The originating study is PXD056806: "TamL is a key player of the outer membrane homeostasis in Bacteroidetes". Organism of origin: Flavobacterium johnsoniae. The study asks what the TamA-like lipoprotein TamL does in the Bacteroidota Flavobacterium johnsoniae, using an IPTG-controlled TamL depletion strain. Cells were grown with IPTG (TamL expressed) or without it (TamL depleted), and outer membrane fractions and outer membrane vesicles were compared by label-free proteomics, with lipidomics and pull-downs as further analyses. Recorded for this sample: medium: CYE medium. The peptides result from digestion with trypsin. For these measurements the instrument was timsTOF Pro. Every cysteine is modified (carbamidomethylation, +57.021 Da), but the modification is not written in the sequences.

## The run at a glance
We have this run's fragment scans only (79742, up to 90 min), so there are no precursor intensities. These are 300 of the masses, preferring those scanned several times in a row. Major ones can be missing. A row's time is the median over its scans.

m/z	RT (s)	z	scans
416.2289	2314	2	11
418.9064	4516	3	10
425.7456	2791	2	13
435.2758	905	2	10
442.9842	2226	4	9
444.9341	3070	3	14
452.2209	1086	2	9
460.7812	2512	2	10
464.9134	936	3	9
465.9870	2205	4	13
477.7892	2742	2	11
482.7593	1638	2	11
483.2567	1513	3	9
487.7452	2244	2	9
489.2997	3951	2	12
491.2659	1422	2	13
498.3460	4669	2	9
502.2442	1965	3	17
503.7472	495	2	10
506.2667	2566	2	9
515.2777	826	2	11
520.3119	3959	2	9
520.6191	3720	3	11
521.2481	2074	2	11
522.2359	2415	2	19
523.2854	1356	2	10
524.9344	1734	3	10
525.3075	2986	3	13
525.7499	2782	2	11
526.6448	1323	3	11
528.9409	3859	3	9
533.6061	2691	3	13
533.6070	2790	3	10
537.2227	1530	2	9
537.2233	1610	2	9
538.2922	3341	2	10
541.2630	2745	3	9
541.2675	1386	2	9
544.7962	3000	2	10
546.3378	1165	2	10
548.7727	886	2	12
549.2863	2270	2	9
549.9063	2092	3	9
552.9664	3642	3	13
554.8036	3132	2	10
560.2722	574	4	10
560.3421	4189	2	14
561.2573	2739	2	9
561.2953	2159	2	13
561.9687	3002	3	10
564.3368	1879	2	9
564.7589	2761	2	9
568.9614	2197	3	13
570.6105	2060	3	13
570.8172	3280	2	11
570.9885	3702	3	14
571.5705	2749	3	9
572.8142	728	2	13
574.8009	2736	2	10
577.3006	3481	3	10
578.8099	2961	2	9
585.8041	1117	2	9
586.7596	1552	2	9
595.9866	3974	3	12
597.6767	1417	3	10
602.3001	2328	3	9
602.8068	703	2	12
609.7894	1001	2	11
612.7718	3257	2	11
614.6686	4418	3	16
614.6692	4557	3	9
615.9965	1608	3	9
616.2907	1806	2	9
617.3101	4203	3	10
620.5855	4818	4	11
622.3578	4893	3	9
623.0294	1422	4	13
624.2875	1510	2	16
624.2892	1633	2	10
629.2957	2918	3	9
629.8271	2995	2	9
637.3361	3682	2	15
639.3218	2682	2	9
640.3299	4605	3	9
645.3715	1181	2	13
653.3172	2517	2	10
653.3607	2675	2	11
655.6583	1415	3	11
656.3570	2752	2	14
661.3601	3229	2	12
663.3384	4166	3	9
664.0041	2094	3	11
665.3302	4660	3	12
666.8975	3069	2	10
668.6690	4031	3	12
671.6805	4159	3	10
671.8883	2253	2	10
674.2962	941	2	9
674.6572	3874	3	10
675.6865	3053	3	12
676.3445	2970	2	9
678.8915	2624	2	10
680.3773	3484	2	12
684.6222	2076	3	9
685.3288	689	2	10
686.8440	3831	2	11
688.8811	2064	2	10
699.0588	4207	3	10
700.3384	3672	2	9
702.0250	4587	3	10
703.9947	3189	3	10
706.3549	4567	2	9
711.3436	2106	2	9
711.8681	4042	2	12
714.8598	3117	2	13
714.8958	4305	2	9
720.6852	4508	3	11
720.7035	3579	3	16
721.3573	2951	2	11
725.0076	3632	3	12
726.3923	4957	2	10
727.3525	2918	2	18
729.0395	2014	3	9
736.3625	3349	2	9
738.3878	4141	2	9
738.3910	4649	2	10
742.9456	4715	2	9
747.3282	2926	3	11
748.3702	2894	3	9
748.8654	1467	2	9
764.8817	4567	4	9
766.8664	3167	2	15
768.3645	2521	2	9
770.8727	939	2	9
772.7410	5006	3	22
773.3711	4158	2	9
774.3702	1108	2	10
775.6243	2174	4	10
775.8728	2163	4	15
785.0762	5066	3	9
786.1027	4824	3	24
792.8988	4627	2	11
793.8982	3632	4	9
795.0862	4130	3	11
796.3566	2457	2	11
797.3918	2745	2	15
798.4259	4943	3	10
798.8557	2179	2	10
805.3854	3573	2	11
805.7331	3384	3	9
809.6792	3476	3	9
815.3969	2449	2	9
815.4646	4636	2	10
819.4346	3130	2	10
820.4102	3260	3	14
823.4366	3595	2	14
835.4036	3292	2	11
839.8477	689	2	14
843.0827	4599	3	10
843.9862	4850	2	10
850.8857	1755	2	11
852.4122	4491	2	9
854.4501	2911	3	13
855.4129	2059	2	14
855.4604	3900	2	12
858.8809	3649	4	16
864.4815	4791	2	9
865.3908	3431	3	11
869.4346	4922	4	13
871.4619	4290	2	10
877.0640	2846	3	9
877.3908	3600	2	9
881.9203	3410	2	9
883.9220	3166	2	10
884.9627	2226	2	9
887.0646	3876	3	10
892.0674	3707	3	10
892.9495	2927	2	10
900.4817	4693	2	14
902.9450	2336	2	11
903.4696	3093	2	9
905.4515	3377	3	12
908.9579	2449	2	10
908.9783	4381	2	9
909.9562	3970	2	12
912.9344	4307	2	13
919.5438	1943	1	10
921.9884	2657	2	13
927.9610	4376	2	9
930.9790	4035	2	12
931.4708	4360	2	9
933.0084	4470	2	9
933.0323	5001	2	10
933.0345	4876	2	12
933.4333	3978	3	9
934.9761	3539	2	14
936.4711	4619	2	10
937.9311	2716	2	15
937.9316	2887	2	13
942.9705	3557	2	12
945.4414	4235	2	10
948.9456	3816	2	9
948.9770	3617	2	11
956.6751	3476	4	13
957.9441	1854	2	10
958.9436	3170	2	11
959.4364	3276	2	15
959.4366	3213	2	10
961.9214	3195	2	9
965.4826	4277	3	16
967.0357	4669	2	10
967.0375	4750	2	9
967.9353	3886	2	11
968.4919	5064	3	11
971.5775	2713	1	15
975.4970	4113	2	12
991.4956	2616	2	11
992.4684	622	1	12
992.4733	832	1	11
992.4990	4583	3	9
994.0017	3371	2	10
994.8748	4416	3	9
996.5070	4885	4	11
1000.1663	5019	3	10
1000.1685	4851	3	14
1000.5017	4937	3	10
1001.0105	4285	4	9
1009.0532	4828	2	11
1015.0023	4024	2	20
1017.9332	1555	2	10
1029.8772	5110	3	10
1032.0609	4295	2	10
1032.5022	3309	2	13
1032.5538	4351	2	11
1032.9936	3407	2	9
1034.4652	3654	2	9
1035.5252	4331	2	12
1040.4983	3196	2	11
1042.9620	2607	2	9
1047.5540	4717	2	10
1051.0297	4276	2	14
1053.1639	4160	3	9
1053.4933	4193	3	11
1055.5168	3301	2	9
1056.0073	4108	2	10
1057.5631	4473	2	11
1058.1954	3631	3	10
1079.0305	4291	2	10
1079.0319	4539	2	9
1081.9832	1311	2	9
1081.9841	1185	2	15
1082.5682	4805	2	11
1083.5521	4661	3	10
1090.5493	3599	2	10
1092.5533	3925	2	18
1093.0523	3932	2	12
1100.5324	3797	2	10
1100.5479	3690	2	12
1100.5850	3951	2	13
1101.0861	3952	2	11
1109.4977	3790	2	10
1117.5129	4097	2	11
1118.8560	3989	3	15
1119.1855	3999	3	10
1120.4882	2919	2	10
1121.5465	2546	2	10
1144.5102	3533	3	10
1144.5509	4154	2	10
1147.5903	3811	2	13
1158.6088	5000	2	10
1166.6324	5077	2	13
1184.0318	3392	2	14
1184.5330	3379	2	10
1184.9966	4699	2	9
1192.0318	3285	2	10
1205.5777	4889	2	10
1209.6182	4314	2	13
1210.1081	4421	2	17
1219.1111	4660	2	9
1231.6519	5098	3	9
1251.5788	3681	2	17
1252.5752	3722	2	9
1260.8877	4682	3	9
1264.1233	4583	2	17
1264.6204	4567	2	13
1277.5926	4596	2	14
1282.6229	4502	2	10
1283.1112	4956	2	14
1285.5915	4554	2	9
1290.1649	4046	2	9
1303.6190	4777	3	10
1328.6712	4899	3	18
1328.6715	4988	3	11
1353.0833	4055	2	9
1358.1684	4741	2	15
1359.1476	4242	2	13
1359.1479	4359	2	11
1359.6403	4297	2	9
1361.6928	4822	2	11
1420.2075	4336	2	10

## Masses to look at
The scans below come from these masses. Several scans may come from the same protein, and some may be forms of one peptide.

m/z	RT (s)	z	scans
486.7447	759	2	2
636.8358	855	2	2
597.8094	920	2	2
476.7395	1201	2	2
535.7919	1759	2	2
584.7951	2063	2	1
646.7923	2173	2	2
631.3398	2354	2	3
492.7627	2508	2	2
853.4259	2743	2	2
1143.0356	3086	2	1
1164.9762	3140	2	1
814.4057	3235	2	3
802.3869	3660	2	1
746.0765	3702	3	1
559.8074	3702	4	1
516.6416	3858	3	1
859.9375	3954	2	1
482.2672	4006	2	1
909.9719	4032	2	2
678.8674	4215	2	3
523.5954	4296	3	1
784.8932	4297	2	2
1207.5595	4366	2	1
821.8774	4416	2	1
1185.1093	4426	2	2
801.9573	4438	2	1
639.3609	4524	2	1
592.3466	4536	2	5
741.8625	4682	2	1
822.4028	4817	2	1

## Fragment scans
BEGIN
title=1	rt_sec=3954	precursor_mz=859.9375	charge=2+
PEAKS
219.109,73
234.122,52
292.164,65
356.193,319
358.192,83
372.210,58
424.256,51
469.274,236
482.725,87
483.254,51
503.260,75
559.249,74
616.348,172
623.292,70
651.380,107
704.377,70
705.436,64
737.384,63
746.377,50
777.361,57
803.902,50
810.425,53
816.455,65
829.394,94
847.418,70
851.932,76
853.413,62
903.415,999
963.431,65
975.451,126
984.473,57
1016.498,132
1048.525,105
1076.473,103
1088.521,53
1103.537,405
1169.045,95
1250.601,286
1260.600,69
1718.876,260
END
Likeliest peptide: INQIFSIGGDQDLGGGK - fairly high, 90%
Peak identities:
- b3, 356.193
- b4, 469.274
- NQIF internal, 503.260
- b5, 616.348
- y15^2, 746.377
- b7, 816.455
- y10, 903.415
- y11, 1016.498
- y12, 1103.537
- y13, 1250.601
- p, 1718.876

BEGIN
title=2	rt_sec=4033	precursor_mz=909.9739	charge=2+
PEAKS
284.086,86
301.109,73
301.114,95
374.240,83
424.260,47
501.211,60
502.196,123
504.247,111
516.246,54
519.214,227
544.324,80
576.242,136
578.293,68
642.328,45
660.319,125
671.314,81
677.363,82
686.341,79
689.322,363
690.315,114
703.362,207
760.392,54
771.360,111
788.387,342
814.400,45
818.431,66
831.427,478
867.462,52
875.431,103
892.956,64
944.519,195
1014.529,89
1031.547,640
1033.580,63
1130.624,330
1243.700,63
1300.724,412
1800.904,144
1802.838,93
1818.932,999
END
Likeliest peptide: GQDFAGLVSIQNTNNLK - high, 99%
Peak identities:
- b3-NH3, 284.086
- b3, 301.114
- y3, 374.240
- b5-H2O, 501.211
- b5-NH3, 502.196
- b5, 519.214
- b6, 576.242
- b7-H2O, 671.314
- y6-NH3, 686.341
- b7, 689.322
- y6, 703.362
- b8-NH3, 771.360
- b8, 788.387
- y7-NH3, 814.400
- y7, 831.427
- b9, 875.431
- y8, 944.519
- y9-NH3, 1014.529
- y9, 1031.547
- y10, 1130.624
- y11, 1243.700
- y12, 1300.724
- p, 1818.932

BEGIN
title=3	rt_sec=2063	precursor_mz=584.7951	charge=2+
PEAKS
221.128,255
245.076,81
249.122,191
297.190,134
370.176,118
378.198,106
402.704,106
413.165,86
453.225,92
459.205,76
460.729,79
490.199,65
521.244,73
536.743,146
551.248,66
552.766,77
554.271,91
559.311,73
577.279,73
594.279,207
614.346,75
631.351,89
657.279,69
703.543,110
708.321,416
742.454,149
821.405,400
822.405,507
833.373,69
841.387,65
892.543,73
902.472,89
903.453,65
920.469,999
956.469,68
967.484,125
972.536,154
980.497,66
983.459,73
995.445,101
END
Likeliest peptide: TFVINTDSSGK - high, 99%
Peak identities:
- a2, 221.128
- b2, 249.122
- y4, 378.198
- y9^2, 460.729
- y6, 594.279
- y7, 708.321
- y8, 821.405
- y9-H2O, 902.472
- y9-NH3, 903.453
- y9, 920.469

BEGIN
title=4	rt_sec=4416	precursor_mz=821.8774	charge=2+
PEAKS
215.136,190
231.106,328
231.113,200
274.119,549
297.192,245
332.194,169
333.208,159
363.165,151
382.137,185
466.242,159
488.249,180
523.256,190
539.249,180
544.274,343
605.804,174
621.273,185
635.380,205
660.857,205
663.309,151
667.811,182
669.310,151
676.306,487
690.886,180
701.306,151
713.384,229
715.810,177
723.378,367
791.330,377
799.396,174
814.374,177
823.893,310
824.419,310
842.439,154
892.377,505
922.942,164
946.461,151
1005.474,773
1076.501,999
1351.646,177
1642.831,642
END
Likeliest peptide: GSFQFALTDEEWGR - fairly high, 90%
Peak identities:
- b3-H2O, 274.119
- SFQ internal, 363.165
- b6-NH3, 621.273
- y11-NH3^2, 667.811
- y5, 676.306
- y6, 791.330
- y7, 892.377
- y8, 1005.474
- y9, 1076.501
- y11, 1351.646

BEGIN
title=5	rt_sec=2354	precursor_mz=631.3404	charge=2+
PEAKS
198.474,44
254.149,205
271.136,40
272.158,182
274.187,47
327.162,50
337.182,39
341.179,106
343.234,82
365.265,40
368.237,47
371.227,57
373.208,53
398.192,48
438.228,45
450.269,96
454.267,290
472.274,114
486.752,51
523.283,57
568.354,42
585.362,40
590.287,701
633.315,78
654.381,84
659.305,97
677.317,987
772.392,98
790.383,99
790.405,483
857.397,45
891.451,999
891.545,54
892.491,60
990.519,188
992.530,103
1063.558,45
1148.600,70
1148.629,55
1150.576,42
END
Likeliest peptide: ISAVTLSGSGDVR - high, 99%
Peak identities:
- b3-H2O, 254.149
- b3, 272.158
- y2, 274.187
- a4, 343.234
- b4, 371.227
- b5-H2O, 454.267
- b5, 472.274
- y10-H2O^2, 486.752
- b6, 585.362
- y6, 590.287
- b7-H2O, 654.381
- y7-H2O, 659.305
- y7, 677.317
- y8-H2O, 772.392
- y8, 790.405
- y9, 891.451
- y10, 990.519
- y12, 1148.600

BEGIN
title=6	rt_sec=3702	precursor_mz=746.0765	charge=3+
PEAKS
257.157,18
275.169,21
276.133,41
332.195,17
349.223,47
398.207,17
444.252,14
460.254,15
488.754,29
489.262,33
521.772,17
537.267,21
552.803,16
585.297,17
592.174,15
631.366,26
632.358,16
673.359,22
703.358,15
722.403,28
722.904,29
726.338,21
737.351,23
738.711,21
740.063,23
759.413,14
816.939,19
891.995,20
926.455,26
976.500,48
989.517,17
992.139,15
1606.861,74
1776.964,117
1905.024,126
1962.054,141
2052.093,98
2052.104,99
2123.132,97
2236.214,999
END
Likeliest peptide: IAFQGLYPNKKPQLTFDQK - high, 99%
Peak identities:
- y2, 275.169
- b3, 332.195
- b4, 460.254
- y8^2, 488.754
- y4, 537.267
- y9^2, 552.803
- y12^2, 722.403
- y12^2+i, 722.904
- p-H2O^3, 740.063
- y8, 976.500
- y13, 1606.861
- y15, 1776.964
- y16, 1905.024
- b17, 1962.054
- y17, 2052.093
- y18, 2123.132
- p, 2236.214

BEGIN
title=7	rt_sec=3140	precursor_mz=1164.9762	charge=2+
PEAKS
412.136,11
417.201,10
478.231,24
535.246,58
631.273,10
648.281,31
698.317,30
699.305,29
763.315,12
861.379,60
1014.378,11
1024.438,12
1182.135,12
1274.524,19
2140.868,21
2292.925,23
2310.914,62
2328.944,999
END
Likeliest peptide: TSIDGSSDEYSYYYYGSSER - high, 99%
Peak identities:
- b4, 417.201
- y4, 478.231
- y5, 535.246
- b7, 648.281
- y6, 698.317
- b8, 763.315
- y7, 861.379
- y17^2, 1014.378
- y8, 1024.438
- y10, 1274.524
- y18, 2140.868
- p, 2328.944

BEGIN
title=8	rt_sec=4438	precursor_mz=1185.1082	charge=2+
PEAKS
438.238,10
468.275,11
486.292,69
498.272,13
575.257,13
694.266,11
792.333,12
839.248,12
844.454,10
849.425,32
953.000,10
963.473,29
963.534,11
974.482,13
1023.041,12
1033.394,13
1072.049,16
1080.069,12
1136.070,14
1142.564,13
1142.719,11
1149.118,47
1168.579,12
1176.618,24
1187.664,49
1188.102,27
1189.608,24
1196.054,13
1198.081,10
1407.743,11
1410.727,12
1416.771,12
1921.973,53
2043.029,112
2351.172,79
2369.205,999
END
Likeliest peptide: VEVPDGNNQQVLINFSEPLEK - low, 60%
Peak identities:
- y4-H2O, 468.275
- y4, 486.292
- y7, 849.425
- y8, 963.473
- y12, 1416.771
- p, 2369.205

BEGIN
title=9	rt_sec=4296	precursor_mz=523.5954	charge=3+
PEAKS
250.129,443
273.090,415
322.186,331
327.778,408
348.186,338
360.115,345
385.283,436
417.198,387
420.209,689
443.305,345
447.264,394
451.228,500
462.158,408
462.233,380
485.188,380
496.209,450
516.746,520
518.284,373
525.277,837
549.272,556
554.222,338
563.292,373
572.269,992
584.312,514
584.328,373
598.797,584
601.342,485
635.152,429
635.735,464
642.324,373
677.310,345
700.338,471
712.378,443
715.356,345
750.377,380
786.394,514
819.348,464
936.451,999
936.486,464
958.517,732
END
Likeliest peptide: ADVSFLVHQFYDK - high, 99%
Peak identities:
- y8^2, 525.277
- QFYD internal, 554.222
- y4, 572.269
- y9^2, 598.797
- y10^2, 642.324
- y5, 700.338
- y7, 936.451

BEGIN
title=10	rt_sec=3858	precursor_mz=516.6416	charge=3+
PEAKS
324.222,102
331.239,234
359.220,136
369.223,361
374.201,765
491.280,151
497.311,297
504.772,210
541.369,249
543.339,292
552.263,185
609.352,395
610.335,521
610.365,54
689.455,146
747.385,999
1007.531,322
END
Likeliest peptide: DLARPGHIFPLIAK - medium, 75%
Peak identities:
- y3, 331.239
- b7^2, 374.201
- y5, 541.369
- b11^2, 609.352
- b6, 610.335
- b7, 747.385
- b9, 1007.531

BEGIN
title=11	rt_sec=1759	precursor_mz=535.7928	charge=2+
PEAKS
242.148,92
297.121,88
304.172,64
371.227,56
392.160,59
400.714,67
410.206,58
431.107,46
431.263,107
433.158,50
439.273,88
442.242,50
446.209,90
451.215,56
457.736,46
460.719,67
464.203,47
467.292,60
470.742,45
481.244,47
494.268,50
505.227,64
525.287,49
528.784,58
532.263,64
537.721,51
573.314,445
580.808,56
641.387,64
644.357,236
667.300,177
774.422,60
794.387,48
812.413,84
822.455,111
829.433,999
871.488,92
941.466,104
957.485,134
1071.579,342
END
Likeliest peptide: LQGQAPGMLR - fairly high, 90%
Peak identities:
- b2, 242.148
- b4-NH3, 410.206
- y5, 573.314
- y6, 644.357
- y8, 829.433
- y9, 957.485

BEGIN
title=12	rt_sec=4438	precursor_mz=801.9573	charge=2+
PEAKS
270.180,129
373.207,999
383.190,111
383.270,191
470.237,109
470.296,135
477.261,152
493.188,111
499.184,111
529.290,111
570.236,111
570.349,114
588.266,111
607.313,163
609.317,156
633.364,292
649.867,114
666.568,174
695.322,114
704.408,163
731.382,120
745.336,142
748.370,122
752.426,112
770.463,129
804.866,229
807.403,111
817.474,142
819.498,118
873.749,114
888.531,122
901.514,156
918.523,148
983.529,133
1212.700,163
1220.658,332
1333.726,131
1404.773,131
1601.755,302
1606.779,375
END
Likeliest peptide: VVALSTNTIAFIPEK - low, 50%; VVALSTNTLAFIPEK - low, 50%
Peak identities, assuming the first:
- b3, 270.180
- y3, 373.207
- b4, 383.270
- b5, 470.296
- y5, 633.364
- y6, 704.408
- y14^2, 752.426
- y7, 817.474
- y8-NH3, 901.514
- y8, 918.523
- b12-H2O, 1212.700
- y11, 1220.658
- y12, 1333.726
- y13, 1404.773

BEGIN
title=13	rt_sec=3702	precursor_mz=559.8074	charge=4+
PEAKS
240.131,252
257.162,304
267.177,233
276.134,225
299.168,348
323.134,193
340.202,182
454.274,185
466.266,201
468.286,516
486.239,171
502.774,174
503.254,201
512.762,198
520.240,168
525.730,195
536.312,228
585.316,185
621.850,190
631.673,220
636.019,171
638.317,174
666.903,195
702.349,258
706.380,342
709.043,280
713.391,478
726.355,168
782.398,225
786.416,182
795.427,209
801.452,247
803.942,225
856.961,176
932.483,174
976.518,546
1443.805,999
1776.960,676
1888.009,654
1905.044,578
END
Same neutral mass as scan 6, at another charge and at about the same time. The peaks in common include scan 6's y8, y15 and y16.
Likeliest peptide: IAFQGLYPNKKPQLTFDQK - fairly high, 90%
Peak identities:
- y2-H2O, 257.162
- PNK internal, 340.202
- y4-NH3, 520.240
- b11-H2O^2, 621.850
- y5, 638.317
- PQLTFD internal, 702.349
- y12-H2O^2, 713.391
- y13-NH3^2, 795.427
- y13^2, 803.942
- y8, 976.518
- y12, 1443.805
- y15, 1776.960
- y16-NH3, 1888.009
- y16, 1905.044

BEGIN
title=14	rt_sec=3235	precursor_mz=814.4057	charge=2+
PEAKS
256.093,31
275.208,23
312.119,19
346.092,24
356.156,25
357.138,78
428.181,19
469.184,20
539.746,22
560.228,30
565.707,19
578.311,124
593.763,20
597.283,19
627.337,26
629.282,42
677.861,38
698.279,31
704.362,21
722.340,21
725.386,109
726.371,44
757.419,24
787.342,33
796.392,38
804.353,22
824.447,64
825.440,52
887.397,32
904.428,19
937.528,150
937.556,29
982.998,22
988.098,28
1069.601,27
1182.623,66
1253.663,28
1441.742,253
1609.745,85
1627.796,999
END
Likeliest peptide: DASTANMLVFSTDKK - high, 99%
Peak identities:
- b3-H2O, 256.093
- y2, 275.208
- b4-H2O, 357.138
- b5-H2O, 428.181
- b6, 560.228
- y5, 578.311
- y11^2, 627.337
- y12^2, 677.861
- y6, 725.386
- b8-NH3, 787.342
- b8, 804.353
- y7, 824.447
- y8, 937.528
- y10, 1182.623
- y11, 1253.663
- y13, 1441.742
- p, 1627.796

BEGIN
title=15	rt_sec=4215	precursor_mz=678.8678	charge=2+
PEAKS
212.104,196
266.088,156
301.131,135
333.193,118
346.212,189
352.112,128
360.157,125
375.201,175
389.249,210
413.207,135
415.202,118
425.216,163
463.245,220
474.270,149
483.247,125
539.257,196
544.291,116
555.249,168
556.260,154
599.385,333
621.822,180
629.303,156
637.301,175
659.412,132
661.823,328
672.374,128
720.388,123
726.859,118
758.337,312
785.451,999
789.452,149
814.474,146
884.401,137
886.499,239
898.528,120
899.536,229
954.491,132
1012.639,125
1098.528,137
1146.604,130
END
Likeliest peptide: GTWNLGEPILTR - fairly high, 90%
Peak identities:
- y3, 389.249
- b5-NH3, 555.249
- y5, 599.385
- b6, 629.303
- b7, 758.337
- y7, 785.451
- y8, 898.528

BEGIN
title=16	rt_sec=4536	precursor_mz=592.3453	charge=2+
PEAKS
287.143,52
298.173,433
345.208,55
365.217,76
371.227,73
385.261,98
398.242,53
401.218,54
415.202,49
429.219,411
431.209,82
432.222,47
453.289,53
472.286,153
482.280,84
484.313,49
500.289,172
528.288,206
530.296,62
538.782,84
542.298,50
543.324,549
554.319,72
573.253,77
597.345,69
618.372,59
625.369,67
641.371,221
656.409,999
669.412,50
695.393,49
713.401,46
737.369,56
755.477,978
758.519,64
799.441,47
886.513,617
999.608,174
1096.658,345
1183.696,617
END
Likeliest peptide: SPLMVLASLPR - high, 99%
Peak identities:
- b3, 298.173
- VLAS internal, 371.227
- y3, 385.261
- b4, 429.219
- y4, 472.286
- a5, 500.289
- b5, 528.288
- y5, 543.324
- b6, 641.371
- y6, 656.409
- y7, 755.477
- b8, 799.441
- y8, 886.513
- y9, 999.608
- y10, 1096.658
- p, 1183.696

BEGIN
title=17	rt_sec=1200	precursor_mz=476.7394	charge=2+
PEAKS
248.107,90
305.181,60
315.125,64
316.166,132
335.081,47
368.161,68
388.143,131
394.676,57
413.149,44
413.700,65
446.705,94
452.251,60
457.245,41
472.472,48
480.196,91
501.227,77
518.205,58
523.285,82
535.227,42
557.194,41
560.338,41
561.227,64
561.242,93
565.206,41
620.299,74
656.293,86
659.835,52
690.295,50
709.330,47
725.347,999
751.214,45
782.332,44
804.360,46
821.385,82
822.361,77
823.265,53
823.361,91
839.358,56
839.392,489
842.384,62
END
Likeliest peptide: INSDAFSAK - high, 99%
Peak identities:
- y3, 305.181
- NSDA internal, 388.143
- y4, 452.251
- b5, 501.227
- y5, 523.285
- y6-H2O, 620.299
- y7, 725.347
- y8-H2O, 821.385
- y8-NH3, 822.361
- y8, 839.392

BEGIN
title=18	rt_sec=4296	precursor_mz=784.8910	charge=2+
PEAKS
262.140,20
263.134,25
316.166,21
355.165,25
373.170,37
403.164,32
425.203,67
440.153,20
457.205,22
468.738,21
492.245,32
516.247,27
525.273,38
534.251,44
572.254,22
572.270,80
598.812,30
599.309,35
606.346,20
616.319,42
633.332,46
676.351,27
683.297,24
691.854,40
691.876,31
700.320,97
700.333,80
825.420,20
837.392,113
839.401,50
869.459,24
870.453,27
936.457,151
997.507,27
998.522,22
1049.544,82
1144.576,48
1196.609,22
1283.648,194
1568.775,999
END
Same neutral mass as scan 9, at another charge and at about the same time. The peaks in common include that scan's y4, y5, y7, y8^2 and y9^2.
Likeliest peptide: ADVSFLVHQFYDK - high, 99%
Peak identities:
- y2, 262.140
- b4-H2O, 355.165
- b4, 373.170
- y3, 425.203
- y7^2, 468.738
- y8^2, 525.273
- y4, 572.270
- y9^2, 598.812
- y9^2+i, 599.309
- b6, 633.332
- y5-NH3, 683.297
- y11^2, 691.854
- y5, 700.333
- y6, 837.392
- b8, 869.459
- y7, 936.457
- b9, 997.507
- y8, 1049.544
- b10, 1144.576
- y9, 1196.609
- y10, 1283.648
- p, 1568.775

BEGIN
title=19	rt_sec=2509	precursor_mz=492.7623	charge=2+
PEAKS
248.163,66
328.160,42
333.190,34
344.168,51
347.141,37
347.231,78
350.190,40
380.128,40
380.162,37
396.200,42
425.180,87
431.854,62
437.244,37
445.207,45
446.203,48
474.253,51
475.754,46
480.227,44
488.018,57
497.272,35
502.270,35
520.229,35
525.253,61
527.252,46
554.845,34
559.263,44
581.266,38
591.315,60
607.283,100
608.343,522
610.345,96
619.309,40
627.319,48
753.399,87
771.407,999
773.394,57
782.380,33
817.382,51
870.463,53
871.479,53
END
Likeliest peptide: GGVYNFVTK - high, 99%
Peak identities:
- y2, 248.163
- y3, 347.231
- YNF internal, 425.180
- y5-NH3, 591.315
- y5, 608.343
- y6-H2O, 753.399
- y6, 771.407

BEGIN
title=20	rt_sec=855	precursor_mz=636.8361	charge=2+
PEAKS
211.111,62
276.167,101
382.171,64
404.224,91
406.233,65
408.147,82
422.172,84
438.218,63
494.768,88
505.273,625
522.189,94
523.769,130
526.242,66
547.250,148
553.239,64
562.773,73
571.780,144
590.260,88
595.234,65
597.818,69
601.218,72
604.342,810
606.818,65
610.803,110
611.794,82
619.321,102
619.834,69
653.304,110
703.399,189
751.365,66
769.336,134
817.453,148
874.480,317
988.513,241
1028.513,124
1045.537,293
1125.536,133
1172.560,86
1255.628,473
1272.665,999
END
Likeliest peptide: INGNGNVVTQTR - high, 99%
Peak identities:
- b2-NH3, 211.111
- y2, 276.167
- b4-NH3, 382.171
- y3, 404.224
- y9^2, 494.768
- y4, 505.273
- b6-NH3, 553.239
- y11-NH3^2, 571.780
- y5, 604.342
- b8-NH3, 751.365
- y7, 817.453
- y8, 874.480
- y9, 988.513
- y10-NH3, 1028.513
- y10, 1045.537
- p, 1272.665

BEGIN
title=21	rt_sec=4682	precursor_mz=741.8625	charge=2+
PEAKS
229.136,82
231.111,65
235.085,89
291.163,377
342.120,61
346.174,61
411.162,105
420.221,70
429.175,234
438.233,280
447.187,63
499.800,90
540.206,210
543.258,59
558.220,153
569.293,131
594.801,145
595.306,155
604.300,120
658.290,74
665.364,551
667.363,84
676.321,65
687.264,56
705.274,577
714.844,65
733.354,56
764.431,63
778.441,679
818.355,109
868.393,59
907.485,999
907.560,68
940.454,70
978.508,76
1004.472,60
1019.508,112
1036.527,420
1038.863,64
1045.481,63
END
Likeliest peptide: (-17.03)-QFSTEEINIFSGK - high, 99%
Peak identities:
- a2, 231.111
- y3, 291.163
- y4-H2O, 420.221
- b4-H2O, 429.175
- y4, 438.233
- b4, 447.187
- b5-H2O, 558.220
- y10^2, 569.293
- y11-NH3^2, 604.300
- y6, 665.364
- b6-H2O, 687.264
- b6, 705.274
- p-NH3^2, 733.354
- y7, 778.441
- b7, 818.355
- y8, 907.485
- y9-NH3, 1019.508
- y9, 1036.527
- b9, 1045.481

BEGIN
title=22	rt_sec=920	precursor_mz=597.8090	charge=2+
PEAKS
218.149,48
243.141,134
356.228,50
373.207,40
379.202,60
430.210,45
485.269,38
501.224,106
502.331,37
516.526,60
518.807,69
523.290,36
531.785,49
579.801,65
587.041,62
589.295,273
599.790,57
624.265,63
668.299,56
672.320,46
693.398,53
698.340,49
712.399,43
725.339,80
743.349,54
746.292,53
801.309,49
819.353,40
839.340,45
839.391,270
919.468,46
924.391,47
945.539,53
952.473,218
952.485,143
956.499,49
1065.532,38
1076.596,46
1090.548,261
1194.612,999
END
Compared with scan 17, this peptide measures about 242.14 Da heavier. Shared peaks include scan 17's y5, y7 and y8.
Likeliest peptide: NKINSDAFSAK - high, 99%
Peak identities:
- y2, 218.149
- b2, 243.141
- b3, 356.228
- y5, 523.290
- y10-H2O^2, 531.785
- p-NH3^2, 589.295
- b6, 672.320
- y7, 725.339
- y8, 839.391
- y9, 952.473
- p, 1194.612

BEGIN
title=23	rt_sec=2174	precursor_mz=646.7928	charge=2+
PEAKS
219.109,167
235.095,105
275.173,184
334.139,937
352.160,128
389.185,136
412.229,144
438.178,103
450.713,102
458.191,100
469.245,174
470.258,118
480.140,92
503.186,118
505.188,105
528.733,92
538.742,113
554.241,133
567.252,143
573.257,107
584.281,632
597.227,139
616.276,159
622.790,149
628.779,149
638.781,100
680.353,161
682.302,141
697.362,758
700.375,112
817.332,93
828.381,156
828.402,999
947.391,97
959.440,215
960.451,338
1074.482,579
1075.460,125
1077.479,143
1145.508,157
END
Likeliest peptide: FADMMIDGHQK - high, 99%
Peak identities:
- b2, 219.109
- y2, 275.173
- b3, 334.139
- y3, 412.229
- y4, 469.245
- y9-H2O^2, 528.733
- y5-NH3, 567.252
- y10^2, 573.257
- y5, 584.281
- y6, 697.362
- y7, 828.402
- y8, 959.440
- y9, 1074.482
- y10, 1145.508

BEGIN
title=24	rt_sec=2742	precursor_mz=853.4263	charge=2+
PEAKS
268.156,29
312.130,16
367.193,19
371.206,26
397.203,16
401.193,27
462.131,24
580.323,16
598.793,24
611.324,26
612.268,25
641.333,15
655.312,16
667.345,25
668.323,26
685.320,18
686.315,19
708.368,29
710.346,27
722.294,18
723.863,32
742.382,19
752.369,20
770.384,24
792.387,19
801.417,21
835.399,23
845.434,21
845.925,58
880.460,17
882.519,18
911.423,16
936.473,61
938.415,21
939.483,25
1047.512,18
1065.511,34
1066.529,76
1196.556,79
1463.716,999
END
Likeliest peptide: EIPGIMEGTGKPEYGK - fairly high, 90%
Peak identities:
- y3, 367.193
- b4, 397.203
- y11^2, 598.793
- b6, 641.333
- y14-NH3^2, 723.863
- a7, 742.382
- b7-H2O, 752.369
- b7, 770.384
- y9, 936.473
- y10-H2O, 1047.512
- y10, 1065.511
- y11, 1196.556
- y14, 1463.716

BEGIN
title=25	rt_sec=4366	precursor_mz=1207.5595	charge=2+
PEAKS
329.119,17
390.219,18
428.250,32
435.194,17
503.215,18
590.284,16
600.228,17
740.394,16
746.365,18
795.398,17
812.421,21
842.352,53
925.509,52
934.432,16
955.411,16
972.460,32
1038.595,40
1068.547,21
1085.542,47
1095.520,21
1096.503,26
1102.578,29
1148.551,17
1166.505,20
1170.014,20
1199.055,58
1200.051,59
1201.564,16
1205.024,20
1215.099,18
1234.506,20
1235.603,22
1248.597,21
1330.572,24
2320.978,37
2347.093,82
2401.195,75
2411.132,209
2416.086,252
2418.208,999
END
Likeliest peptide: QSEASNLEIIYDGNDFDIDQK - low, 60%
Peak identities:
- b5, 503.215
- b6-NH3, 600.228
- b8-NH3, 842.352
- b9, 972.460
- b10, 1085.542
- y10, 1166.505
- p-NH3^2, 1199.055
- b11, 1248.597

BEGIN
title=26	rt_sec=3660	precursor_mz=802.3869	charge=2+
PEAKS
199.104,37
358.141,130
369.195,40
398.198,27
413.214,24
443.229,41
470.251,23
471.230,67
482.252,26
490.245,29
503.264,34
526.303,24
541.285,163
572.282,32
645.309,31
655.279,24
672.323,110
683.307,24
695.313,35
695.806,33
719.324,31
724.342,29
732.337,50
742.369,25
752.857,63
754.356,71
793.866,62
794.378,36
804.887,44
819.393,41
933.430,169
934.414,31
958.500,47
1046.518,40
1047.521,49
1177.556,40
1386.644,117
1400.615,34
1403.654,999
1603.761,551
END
Likeliest peptide: VTPEMINFMATHGR - high, 99%
Peak identities:
- PEM internal, 358.141
- y3, 369.195
- y4, 470.251
- y5, 541.285
- y6, 672.323
- PEMINF internal, 732.337
- y13^2, 752.857
- p-NH3^2, 793.866
- y7, 819.393
- y8, 933.430
- y9, 1046.518
- y9+i, 1047.521
- y10, 1177.556
- y12-NH3, 1386.644
- y12, 1403.654
- p, 1603.761

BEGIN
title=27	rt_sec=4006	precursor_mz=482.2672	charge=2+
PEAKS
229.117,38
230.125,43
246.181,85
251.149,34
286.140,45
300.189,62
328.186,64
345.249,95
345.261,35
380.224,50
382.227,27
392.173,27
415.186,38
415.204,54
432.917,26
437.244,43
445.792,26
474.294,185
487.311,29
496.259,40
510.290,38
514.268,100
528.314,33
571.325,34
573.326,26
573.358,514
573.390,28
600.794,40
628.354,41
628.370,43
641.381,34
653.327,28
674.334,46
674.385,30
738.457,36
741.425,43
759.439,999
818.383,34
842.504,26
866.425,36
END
Likeliest peptide: GFWVEVVK - high, 99%
Peak identities:
- VE internal, 229.117
- y2, 246.181
- VEV internal, 328.186
- y3, 345.249
- y6^2, 380.224
- y4, 474.294
- WVEV internal, 514.268
- y5, 573.358
- y6-H2O, 741.425
- y6, 759.439

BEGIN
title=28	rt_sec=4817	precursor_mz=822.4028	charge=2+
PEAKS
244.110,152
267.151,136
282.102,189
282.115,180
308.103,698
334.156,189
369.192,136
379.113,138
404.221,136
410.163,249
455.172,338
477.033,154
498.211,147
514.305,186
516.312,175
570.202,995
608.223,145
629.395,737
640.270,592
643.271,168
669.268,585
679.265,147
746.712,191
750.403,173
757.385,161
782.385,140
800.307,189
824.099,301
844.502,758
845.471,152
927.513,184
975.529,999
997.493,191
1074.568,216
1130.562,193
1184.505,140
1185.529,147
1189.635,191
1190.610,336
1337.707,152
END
Likeliest peptide: CFFDVMSQLIQQK - high, 99%
Peak identities:
- b2, 308.103
- b3, 455.172
- y4, 516.312
- b4, 570.202
- y5, 629.395
- b5, 669.268
- b6, 800.307
- y8, 975.529
- y10, 1189.635

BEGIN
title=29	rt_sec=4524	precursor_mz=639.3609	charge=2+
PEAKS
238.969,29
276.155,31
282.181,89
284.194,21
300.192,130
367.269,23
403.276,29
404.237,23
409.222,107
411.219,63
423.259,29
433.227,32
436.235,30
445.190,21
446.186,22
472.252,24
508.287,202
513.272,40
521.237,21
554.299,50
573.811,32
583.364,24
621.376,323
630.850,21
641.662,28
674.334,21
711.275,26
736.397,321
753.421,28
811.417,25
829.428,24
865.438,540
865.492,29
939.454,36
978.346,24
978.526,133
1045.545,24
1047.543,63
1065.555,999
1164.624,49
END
Likeliest peptide: LVSIEDLVAYR - high, 99%
Peak identities:
- b3-H2O, 282.181
- b3, 300.192
- y3, 409.222
- y7^2, 433.227
- SIED internal, 445.190
- y4, 508.287
- y10-H2O^2, 573.811
- y5, 621.376
- p-NH3^2, 630.850
- y6, 736.397
- y7, 865.438
- y8, 978.526
- y9-H2O, 1047.543
- y9, 1065.555
- y10, 1164.624

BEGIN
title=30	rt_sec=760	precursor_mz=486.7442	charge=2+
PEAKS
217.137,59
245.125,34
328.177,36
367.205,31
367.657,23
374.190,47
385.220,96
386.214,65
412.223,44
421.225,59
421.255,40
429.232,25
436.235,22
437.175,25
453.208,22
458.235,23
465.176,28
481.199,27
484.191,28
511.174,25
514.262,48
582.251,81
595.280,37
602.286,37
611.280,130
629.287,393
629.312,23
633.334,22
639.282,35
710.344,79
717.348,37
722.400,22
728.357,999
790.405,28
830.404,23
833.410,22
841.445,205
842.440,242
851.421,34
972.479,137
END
Likeliest peptide: MLVDEHTK - high, 99%
Peak identities:
- a2, 217.137
- y3-H2O, 367.205
- y3, 385.220
- y7-H2O^2, 412.223
- y7^2, 421.225
- y4, 514.262
- y5-H2O, 611.280
- y5, 629.287
- y6-H2O, 710.344
- y6, 728.357
- y7, 841.445
- p, 972.479

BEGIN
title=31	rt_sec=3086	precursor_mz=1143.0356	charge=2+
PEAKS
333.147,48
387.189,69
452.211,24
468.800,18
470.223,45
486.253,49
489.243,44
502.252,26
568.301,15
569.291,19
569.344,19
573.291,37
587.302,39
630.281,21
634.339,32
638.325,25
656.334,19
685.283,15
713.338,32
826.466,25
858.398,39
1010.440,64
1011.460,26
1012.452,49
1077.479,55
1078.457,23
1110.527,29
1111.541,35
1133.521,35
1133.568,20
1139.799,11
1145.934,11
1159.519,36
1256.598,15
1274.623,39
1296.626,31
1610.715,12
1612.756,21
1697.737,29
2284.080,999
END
Likeliest peptide: TADVTVSGSGNSVVSCETSLTGR(+0.98) - very low, 25%; TADVTVSGSGN(+0.98)SVVSCETSLTGR - very low, 10%
Peak identities, assuming the first:
- b4, 387.189
- b5-H2O, 470.223
- b6-H2O, 569.291
- b6, 587.302
- b7-H2O, 656.334
- b8-H2O, 713.338
- y9, 1011.460
- y10, 1110.527
- b14-H2O, 1256.598
- b14, 1274.623
- y12, 1296.626

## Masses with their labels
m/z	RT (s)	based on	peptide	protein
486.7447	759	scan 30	MLVDEHTK	Putative membrane protein (A0A1M5ML25)
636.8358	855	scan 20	INGNGNVVTQTR	Putative auto-transporter adhesin head GIN domain-containing protein (A5FGA3)
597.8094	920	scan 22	NKINSDAFSAK	Putative auto-transporter adhesin head GIN domain-containing protein (A5FGA3)
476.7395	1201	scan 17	INSDAFSAK	Putative auto-transporter adhesin head GIN domain-containing protein (A5FGA3)
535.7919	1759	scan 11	LQGQAPGMLR	Alpha-2-macroglobulin domain protein (A5FJR3)
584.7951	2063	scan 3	TFVINTDSSGK	Alpha-2-macroglobulin domain protein (A5FJR3)
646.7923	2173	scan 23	FADMMIDGHQK	Putative membrane protein (A0A1M5ML25)
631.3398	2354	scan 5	ISAVTLSGSGDVR	Putative auto-transporter adhesin head GIN domain-containing protein (A5FGA3)
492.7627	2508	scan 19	GGVYNFVTK	Iron-regulated ABC transporter membrane component SufB (A0A1M6Q7D5)
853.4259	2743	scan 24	EIPGIMEGTGKPEYGK	hppA
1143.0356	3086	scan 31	TADVTVSGSGNSVVSCETSLTGR(+0.98) (only a guess)	Putative auto-transporter adhesin head GIN domain-containing protein (A5FGA3), if the peptide is right
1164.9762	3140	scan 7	TSIDGSSDEYSYYYYGSSER	Alpha-2-macroglobulin domain protein (A5FJR3)
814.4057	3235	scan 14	DASTANMLVFSTDKK	Alpha-2-macroglobulin domain protein (A5FJR3)
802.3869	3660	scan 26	VTPEMINFMATHGR	ribB
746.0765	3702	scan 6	IAFQGLYPNKKPQLTFDQK	DUF306 domain-containing protein (A5FNB6)
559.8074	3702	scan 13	IAFQGLYPNKKPQLTFDQK	DUF306 domain-containing protein (A5FNB6)
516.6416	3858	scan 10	DLARPGHIFPLIAK (uncertain)	ribB, if the peptide is right
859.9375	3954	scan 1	INQIFSIGGDQDLGGGK	Alpha-2-macroglobulin domain protein (A5FJR3)
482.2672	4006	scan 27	GFWVEVVK	Alpha-2-macroglobulin domain protein (A5FJR3)
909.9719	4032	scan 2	GQDFAGLVSIQNTNNLK	Alpha-2-macroglobulin domain protein (A5FJR3)
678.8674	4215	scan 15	GTWNLGEPILTR	ribB
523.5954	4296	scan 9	ADVSFLVHQFYDK	Hemoglobin (A0A1M5GC71) (or a close relative)
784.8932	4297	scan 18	ADVSFLVHQFYDK	Hemoglobin (A0A1M5GC71) (or a close relative)
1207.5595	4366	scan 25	QSEASNLEIIYDGNDFDIDQK (uncertain)	Alpha-2-macroglobulin domain protein (A5FJR3), if the peptide is right
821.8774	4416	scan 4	GSFQFALTDEEWGR	Alpha-2-macroglobulin domain protein (A5FJR3)
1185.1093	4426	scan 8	VEVPDGNNQQVLINFSEPLEK (uncertain)	Alpha-2-macroglobulin domain protein (A5FJR3), if the peptide is right
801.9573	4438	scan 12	VVALSTNTIAFIPEK (I or L uncertain)	Alpha-2-macroglobulin domain protein (A5FJR3)
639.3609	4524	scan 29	LVSIEDLVAYR	ribB
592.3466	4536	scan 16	SPLMVLASLPR	Alpha-2-macroglobulin domain protein (A5FJR3)
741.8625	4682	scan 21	(-17.03)-QFSTEEINIFSGK	Alpha-2-macroglobulin domain protein (A5FJR3)
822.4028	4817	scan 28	CFFDVMSQLIQQK	Uncharacterized protein (A5FK49)

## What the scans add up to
- Scans 1, 2, 3, 4, 7, 11, 12, 14, 16, 21 and 27: 11 peptides of Alpha-2-macroglobulin domain protein (Fjoh_1529, A5FJR3). These scans cover residues 84-98, 268-284, 832-844, 859-868, 970-994, 1027-1041, 1213-1229, 1292-1302, 1618-1637 and 1888-1895 of its 1895 residues. Scans 8 and 25 may belong here too.
- Scans 5, 17, 20 and 22: 4 peptides of Putative auto-transporter adhesin head GIN domain-containing protein (Fjoh_2749, A5FGA3). These scans cover residues 25-36, 110-122 and 125-135 of its 240 residues. Scan 31 may belong here too.
- Scans 15, 26 and 29: 3 peptides of 3,4-dihydroxy-2-butanone 4-phosphate synthase (ribB, A5FI32). These scans cover residues 44-57, 194-204 and 246-257 of its 376 residues. Scan 10 may belong here too.
- Scans 23 and 30: 2 peptides of Putative membrane protein (SAMN05444388_104212, A0A1M5ML25). These scans cover residues 90-97 and 140-150 of its 195 residues.